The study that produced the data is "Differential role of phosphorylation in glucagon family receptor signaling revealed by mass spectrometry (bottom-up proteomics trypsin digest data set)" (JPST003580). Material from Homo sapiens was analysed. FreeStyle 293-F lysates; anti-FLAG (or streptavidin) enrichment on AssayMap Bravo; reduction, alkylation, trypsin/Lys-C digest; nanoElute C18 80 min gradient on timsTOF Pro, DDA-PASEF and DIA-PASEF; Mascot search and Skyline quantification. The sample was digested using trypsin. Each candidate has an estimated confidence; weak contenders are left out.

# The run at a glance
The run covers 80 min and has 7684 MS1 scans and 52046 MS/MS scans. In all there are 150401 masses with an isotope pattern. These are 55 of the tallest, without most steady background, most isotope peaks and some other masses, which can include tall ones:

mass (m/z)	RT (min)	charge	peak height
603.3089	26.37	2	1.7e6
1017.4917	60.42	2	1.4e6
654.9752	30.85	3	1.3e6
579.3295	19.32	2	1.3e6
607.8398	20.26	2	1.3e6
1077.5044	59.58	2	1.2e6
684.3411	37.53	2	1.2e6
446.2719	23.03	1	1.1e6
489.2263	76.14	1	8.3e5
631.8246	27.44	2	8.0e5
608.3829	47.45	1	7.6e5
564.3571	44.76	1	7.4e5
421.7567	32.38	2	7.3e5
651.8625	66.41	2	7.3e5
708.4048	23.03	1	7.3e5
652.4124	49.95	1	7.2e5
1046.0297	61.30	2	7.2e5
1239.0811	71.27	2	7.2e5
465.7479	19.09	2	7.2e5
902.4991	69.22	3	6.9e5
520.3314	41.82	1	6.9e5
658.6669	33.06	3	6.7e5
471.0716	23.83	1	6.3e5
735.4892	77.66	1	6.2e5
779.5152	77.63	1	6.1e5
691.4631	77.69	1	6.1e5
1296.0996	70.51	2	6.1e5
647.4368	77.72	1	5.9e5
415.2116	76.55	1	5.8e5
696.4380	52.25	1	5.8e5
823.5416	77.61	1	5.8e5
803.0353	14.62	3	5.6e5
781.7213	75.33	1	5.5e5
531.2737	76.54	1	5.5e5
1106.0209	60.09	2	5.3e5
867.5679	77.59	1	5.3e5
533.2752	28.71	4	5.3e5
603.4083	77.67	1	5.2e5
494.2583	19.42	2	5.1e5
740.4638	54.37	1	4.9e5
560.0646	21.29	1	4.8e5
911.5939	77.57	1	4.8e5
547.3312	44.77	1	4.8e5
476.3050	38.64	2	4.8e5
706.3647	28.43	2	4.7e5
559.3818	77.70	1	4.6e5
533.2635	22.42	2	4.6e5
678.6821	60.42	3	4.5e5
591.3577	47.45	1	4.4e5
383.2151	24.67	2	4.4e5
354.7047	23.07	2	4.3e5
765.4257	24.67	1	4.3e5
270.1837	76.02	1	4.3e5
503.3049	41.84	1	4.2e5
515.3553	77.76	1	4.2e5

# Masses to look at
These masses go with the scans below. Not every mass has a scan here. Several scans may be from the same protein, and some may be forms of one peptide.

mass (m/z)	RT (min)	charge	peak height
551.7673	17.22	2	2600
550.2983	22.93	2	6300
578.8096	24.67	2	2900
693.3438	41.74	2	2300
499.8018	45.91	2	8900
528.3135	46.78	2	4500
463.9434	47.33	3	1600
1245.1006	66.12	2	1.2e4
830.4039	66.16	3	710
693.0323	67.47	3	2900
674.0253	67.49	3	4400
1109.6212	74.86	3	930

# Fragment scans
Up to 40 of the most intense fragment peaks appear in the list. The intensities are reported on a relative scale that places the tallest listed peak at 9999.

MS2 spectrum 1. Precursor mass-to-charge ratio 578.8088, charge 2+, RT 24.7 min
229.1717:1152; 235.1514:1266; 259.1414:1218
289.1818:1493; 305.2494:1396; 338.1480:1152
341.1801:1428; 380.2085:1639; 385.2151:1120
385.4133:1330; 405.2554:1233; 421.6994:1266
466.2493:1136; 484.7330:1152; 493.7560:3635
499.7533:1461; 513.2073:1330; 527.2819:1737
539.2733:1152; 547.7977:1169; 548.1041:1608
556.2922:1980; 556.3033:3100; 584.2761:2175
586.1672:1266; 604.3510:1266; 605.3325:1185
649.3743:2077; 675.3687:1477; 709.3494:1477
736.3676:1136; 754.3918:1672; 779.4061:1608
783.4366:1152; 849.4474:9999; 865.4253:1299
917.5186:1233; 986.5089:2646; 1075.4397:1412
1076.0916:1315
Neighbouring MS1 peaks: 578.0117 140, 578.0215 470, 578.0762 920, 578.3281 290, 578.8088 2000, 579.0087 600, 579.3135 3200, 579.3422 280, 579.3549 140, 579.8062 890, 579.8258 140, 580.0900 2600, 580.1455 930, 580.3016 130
First choice: (+57.02)-IHAEFVQQK 85%
Annotated peaks:
  338.1480 int HAE
  493.7560 y8^2
  649.3743 y5
  754.3918 b6
  849.4474 y7
  865.4253 b7-NH3
  986.5089 y8

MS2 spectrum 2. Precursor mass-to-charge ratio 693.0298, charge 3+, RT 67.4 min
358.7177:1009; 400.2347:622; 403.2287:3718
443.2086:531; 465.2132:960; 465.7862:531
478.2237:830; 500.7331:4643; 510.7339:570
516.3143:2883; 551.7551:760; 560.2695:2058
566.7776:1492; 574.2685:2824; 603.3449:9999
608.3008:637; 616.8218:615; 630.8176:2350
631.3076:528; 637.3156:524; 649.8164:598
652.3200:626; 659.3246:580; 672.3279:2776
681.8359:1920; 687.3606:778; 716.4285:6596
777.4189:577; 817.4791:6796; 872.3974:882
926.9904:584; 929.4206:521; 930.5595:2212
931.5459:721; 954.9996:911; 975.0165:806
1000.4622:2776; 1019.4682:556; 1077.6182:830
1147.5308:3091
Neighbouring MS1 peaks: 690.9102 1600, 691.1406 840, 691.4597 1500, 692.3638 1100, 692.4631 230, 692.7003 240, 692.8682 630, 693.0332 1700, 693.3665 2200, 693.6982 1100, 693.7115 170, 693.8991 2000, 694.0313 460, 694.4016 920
First choice: APFAAH(+57.02)GYGAFLTLSILDR 35% or (+57.02)-APFAAHGYGAFLTLSILDR 20%
Positional isomers that this scan does not fully resolve.
Annotated peaks for the first candidate:
  358.7177 y6^2
  400.2347 y7-H2O^2
  403.2287 y3
  465.2132 b9^2
  465.7862 y8^2
  500.7331 b10^2
  516.3143 y4
  574.2685 b11^2
  603.3449 y5
  630.8176 b12^2
  652.3200 b6
  672.3279 b13-H2O^2
  687.3606 prec-NH3^3
  716.4285 y6
  817.4791 y7
  872.3974 b8
  929.4206 b9
  930.5595 y8
  954.9996 y17^2
  1000.4622 b10
  1077.6182 y9
  1147.5308 b11

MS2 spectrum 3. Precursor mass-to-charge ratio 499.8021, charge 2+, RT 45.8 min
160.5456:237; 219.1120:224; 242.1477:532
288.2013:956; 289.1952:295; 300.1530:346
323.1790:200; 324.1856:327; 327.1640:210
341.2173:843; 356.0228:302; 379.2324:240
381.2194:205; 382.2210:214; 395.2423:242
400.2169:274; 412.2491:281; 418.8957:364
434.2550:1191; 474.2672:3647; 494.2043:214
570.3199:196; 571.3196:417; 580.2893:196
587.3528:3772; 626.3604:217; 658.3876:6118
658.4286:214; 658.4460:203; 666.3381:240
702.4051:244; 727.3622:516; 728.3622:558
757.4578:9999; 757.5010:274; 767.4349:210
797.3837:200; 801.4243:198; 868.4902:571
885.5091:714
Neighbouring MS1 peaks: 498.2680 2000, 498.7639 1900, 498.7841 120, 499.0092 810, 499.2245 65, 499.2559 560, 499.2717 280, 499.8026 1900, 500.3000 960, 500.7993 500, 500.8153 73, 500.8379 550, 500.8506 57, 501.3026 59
First choice: LQVALGELR 99%
Annotated peaks:
  242.1477 b2
  288.2013 y2
  300.1530 int LGE
  324.1856 b3-NH3
  341.2173 b3
  379.2324 y7^2
  400.2169 y3-NH3
  412.2491 b4
  434.2550 y8-H2O^2
  474.2672 y4
  570.3199 y5-NH3
  587.3528 y5
  658.3876 y6
  757.4578 y7
  868.4902 y8-NH3
  885.5091 y8

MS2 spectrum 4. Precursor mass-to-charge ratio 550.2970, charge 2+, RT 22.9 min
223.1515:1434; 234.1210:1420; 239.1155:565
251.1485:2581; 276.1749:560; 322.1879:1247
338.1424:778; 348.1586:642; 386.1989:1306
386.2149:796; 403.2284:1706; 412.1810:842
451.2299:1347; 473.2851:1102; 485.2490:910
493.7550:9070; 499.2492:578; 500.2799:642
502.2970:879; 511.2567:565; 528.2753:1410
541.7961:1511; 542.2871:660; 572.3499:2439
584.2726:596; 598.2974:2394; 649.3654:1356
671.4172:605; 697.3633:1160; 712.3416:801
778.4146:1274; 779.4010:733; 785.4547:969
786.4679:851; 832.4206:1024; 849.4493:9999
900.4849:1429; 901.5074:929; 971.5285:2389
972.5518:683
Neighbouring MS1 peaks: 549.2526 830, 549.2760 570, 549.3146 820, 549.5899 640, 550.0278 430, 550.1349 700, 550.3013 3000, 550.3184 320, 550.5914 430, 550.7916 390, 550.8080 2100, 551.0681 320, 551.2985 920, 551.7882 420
Compared with scan 1, this peptide measures about 57.02 Da lighter. The peaks in common include that scan's y5, y7 and y8^2. Shifted by that mass: scan 1's b6 to 697.3633.
First choice: IHAEFVQQK 99%
Annotated peaks:
  223.1515 a2
  251.1485 b2
  322.1879 b3
  338.1424 int HAE
  386.1989 y3-NH3
  403.2284 y3
  451.2299 b4
  485.2490 y8-NH3^2
  493.7550 y8^2
  502.2970 y4
  598.2974 b5
  649.3654 y5
  697.3633 b6
  778.4146 y6
  832.4206 y7-NH3
  849.4493 y7
Probable second peptide in the scan: KADNVVNIAR/2 at m/z 550.31, with y4 473.2851, b5 528.2753, y5 572.3499, y6 671.4172, y8 900.4849, y9 971.5285

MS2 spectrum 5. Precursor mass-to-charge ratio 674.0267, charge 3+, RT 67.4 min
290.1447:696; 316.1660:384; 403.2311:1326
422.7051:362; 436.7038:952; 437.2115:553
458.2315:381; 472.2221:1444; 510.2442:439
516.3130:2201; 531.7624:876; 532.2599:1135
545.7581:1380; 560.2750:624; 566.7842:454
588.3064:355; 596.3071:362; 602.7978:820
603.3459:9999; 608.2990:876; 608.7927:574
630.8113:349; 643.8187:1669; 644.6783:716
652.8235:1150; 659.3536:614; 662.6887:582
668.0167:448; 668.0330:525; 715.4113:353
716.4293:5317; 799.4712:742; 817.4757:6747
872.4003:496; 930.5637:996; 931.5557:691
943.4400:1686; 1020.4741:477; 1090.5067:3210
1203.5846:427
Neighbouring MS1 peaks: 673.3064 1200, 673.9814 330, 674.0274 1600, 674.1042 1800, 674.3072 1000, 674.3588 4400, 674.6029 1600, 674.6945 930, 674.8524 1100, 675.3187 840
First choice: APFAAHGYGAFLTLSILDR 99%
Annotated peaks:
  290.1447 y2
  316.1660 b3
  403.2311 y3
  436.7038 b9^2
  472.2221 b10^2
  516.3130 y4
  545.7581 b11^2
  603.3459 y5
  643.8187 b13-H2O^2
  652.8235 b13^2
  668.0167 prec-H2O^3
  716.4293 y6
  799.4712 y7-H2O
  817.4757 y7
  872.4003 b9
  930.5637 y8
  943.4400 b10
  1090.5067 b11
  1203.5846 b12

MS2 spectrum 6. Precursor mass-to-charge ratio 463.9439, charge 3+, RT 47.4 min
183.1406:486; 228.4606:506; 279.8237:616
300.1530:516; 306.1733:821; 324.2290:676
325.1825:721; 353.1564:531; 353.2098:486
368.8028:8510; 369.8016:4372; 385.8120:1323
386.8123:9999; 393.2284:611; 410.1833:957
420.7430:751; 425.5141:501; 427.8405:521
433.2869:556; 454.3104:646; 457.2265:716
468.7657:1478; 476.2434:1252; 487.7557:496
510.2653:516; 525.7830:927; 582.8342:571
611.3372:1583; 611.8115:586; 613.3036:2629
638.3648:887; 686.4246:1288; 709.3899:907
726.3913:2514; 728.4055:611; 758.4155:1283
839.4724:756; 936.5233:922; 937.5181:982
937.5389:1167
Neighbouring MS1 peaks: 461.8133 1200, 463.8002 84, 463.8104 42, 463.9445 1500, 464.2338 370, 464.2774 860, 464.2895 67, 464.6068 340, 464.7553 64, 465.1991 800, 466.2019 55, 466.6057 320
First choice: LLLNPLLHGSAGGK 90%
Annotated peaks:
  468.7657 y10^2
  476.2434 y6
  525.7830 y11^2
  613.3036 y7
  726.3913 y8
  839.4724 y9
  936.5233 y10
  937.5181 y10 M+1

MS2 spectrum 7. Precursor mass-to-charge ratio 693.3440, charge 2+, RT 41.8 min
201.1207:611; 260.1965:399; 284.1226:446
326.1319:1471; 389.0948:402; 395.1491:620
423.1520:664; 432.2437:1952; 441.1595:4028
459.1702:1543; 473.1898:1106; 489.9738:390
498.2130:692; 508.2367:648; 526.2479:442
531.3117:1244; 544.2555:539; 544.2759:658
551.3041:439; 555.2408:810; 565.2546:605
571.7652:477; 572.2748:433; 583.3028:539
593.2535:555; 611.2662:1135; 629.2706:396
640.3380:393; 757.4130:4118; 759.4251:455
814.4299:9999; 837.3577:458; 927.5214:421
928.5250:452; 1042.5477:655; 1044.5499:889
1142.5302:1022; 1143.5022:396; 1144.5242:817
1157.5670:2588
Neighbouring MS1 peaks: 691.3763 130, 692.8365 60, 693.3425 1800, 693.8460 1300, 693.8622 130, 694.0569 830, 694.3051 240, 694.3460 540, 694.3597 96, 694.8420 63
First choice: EVDDLGPEVGDIK 99%
Annotated peaks:
  201.1207 a2
  260.1965 y2
  284.1226 int GPE
  326.1319 b3-H2O
  432.2437 y4
  441.1595 b4-H2O
  459.1702 b4
  531.3117 y5
  611.2662 b6-H2O
  629.2706 b6
  757.4130 y7
  814.4299 y8
  837.3577 b8-H2O
  927.5214 y9
  928.5250 y9 M+1
  1042.5477 y10
  1157.5670 y11

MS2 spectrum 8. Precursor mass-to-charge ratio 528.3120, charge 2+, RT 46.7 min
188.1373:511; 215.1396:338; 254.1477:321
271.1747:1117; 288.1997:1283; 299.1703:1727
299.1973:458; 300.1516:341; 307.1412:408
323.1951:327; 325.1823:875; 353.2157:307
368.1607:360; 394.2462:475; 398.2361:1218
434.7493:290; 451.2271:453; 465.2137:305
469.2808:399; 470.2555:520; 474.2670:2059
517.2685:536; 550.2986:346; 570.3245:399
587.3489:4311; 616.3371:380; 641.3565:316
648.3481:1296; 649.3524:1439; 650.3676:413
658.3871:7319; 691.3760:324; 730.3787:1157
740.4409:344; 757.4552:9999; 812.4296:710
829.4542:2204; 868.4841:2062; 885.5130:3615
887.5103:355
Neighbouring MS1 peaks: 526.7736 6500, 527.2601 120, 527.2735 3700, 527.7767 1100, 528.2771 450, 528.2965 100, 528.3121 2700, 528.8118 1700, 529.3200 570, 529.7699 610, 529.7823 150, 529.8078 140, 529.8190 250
Against scan 3, the neutral mass is about 57.02 Da heavier. The peaks in common include scan 3's y2, y4, y5, y6, y7 and y8. Moved by the same mass: that scan's b2 to 299.1703, b3 to 398.2361, b4 to 469.2808.
First choice: (+57.02)-LQVALGELR 90%
Annotated peaks:
  271.1747 a2
  288.1997 y2
  299.1703 b2
  398.2361 b3
  434.7493 y8-NH3^2
  469.2808 b4
  474.2670 y4
  570.3245 y5-NH3
  587.3489 y5
  641.3565 y6-NH3
  658.3871 y6
  757.4552 y7
  868.4841 y8-NH3
  885.5130 y8

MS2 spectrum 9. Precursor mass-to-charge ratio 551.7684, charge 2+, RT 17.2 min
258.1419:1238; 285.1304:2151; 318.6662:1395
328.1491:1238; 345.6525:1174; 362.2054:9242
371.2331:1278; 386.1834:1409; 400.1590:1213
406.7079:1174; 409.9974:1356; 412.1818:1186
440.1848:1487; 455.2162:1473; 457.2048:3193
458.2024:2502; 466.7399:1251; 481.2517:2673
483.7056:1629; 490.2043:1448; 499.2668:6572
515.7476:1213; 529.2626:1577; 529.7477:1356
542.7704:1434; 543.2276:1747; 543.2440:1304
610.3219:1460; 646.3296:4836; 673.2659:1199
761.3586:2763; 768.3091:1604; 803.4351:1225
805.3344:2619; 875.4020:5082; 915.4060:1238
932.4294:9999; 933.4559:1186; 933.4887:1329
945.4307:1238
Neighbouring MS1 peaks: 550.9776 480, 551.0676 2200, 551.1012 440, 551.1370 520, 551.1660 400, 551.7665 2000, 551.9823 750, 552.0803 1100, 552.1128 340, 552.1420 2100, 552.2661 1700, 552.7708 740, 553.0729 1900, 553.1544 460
First choice: no reliable match

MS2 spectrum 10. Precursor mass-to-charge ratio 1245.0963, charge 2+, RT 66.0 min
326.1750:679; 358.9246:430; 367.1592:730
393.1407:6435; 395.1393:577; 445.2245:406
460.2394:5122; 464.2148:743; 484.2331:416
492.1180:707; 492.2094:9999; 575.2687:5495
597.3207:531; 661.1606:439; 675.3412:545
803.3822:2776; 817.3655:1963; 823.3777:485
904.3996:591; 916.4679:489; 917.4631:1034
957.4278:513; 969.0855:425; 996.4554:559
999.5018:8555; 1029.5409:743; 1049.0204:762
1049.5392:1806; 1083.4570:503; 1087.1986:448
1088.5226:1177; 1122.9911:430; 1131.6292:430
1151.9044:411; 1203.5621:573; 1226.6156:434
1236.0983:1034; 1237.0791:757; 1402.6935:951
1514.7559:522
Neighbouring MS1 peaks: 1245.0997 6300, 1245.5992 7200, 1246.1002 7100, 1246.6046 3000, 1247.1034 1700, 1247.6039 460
First choice: DNYVPEVSALDQEIIEVDPDTK 99%
Annotated peaks:
  393.1407 b3
  460.2394 y4
  464.2148 a4
  492.2094 b4
  575.2687 y5
  597.3207 int PEVSAL
  803.3822 y7
  817.3655 b7
  904.3996 b8
  916.4679 y8
  957.4278 b9-H2O
  999.5018 y18^2
  1029.5409 y9
  1049.0204 y19^2
  1088.5226 b10
  1203.5621 b11
  1236.0983 prec-H2O^2
  1514.7559 y13

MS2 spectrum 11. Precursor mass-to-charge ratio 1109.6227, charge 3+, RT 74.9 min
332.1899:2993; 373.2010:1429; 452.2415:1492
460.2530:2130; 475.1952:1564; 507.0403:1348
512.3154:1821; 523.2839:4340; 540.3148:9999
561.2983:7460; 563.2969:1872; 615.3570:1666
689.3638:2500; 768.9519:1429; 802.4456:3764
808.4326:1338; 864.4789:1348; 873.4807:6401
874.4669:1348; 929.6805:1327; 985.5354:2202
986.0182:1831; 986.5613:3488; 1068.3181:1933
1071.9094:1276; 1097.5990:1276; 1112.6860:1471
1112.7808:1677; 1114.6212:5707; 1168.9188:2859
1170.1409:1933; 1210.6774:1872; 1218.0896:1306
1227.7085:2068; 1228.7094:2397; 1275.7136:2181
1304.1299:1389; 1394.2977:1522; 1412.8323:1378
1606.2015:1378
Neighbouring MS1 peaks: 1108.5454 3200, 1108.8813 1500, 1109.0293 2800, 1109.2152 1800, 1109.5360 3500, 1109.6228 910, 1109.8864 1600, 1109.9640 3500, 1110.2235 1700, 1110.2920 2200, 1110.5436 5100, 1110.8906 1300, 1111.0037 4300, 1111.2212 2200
First choice: QGLLGAPPAM(+15.99)PLLNGPALSTALLQLALQTQGQK 90%
Annotated peaks:
  332.1899 y3
  460.2530 y4
  523.2839 b6-NH3
  540.3148 b6
  561.2983 y5
  689.3638 y6
  802.4456 y7
  873.4807 y8
  986.5613 y9
  1097.5990 y10-NH3
  1114.6212 y10
  1210.6774 y11-NH3
  1227.7085 y11
  1228.7094 y11 M+1
  1275.7136 b13
  1394.2977 y27^2

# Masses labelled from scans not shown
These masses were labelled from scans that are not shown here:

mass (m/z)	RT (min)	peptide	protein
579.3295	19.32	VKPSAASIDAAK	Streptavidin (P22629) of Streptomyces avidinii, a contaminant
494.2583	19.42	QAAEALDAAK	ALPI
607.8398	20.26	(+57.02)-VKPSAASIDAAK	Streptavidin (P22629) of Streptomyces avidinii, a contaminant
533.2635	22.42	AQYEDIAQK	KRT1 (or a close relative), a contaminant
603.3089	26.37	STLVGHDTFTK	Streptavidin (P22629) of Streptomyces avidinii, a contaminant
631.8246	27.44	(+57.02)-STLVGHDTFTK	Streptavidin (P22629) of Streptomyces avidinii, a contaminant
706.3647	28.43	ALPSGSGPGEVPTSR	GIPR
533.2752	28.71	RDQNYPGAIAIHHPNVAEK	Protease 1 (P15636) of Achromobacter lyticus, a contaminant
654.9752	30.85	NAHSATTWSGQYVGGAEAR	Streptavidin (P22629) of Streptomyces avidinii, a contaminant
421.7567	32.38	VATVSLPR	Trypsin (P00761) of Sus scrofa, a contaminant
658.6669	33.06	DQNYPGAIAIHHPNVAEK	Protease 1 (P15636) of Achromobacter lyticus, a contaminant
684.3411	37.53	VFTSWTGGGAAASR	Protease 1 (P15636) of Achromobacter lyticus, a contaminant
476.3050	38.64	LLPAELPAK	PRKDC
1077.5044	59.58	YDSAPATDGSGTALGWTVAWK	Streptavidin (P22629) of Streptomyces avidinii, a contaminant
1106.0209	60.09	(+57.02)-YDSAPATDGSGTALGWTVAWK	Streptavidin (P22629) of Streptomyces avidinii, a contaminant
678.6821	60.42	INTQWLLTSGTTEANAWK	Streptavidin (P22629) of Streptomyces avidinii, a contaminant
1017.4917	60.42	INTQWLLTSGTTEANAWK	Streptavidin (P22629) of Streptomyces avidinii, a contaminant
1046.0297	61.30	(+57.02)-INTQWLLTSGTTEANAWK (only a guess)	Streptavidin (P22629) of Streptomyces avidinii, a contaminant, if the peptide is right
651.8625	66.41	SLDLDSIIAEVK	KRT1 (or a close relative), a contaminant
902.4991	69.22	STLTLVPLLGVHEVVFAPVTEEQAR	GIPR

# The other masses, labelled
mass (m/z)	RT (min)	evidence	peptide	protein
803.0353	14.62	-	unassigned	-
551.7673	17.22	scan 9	unassigned	-
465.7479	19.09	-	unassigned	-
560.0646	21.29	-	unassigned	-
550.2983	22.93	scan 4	IHAEFVQQK	TRIM21
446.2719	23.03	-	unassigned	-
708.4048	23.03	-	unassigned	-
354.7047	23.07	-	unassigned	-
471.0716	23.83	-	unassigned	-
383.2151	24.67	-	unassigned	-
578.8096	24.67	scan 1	(+57.02)-IHAEFVQQK	TRIM21
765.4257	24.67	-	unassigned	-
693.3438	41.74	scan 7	EVDDLGPEVGDIK	DHX15
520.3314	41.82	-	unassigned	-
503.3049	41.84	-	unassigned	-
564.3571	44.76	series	probably a PEG-type polymer or detergent, in a series with steps of C2H4O	-
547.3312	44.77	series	probably a PEG-type polymer or detergent, in a series with steps of C2H4O	-
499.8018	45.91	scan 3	LQVALGELR	TRIM21
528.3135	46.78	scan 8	(+57.02)-LQVALGELR	TRIM21
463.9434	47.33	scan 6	LLLNPLLHGSAGGK	RAVER1 (or a close relative)
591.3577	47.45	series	probably a PEG-type polymer or detergent, in a series with steps of C2H4O	-
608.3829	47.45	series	probably a PEG-type polymer or detergent, in a series with steps of C2H4O	-
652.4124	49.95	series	probably a PEG-type polymer or detergent, in a series with steps of C2H4O	-
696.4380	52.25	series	probably a PEG-type polymer or detergent, in a series with steps of C2H4O	-
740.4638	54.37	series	probably a PEG-type polymer or detergent, in a series with steps of C2H4O	-
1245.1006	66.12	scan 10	DNYVPEVSALDQEIIEVDPDTK	RPS17
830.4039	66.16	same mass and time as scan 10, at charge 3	DNYVPEVSALDQEIIEVDPDTK	RPS17
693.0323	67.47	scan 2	APFAAH(+57.02)GYGAFLTLSILDR (only a guess)	PSMB2, if the peptide is right
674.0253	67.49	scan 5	APFAAHGYGAFLTLSILDR	PSMB2
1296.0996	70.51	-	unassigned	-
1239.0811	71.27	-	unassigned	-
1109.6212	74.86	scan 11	QGLLGAPPAM(+15.99)PLLNGPALSTALLQLALQTQGQK	RAVER1 (or a close relative)
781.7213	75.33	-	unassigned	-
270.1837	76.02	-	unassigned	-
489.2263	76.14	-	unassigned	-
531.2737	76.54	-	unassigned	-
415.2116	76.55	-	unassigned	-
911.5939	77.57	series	probably a PEG-type polymer or detergent, in a series with steps of C2H4O	-
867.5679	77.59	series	probably a PEG-type polymer or detergent, in a series with steps of C2H4O	-
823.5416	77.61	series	probably a PEG-type polymer or detergent, in a series with steps of C2H4O	-
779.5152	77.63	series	probably a PEG-type polymer or detergent, in a series with steps of C2H4O	-
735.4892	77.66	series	probably a PEG-type polymer or detergent, in a series with steps of C2H4O	-
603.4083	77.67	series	probably a PEG-type polymer or detergent, in a series with steps of C2H4O	-
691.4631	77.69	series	probably a PEG-type polymer or detergent, in a series with steps of C2H4O	-
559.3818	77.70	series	probably a PEG-type polymer or detergent, in a series with steps of C2H4O	-
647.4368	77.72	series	probably a PEG-type polymer or detergent, in a series with steps of C2H4O	-
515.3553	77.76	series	probably a PEG-type polymer or detergent, in a series with steps of C2H4O	-

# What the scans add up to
- Scans 1, 3, 4 and 8: 2 peptides of E3 ubiquitin-protein ligase TRIM21 (TRIM21, P19474). These scans cover residues 139-147 and 178-186 of its 475 residues.
- Scans 6 and 11: 2 peptides of Isoform 2 of Ribonucleoprotein PTB-binding 1 (RAVER1, Q8IY67-2). These scans cover residues 345-391 of its 739 residues. Each could also come from a close relative.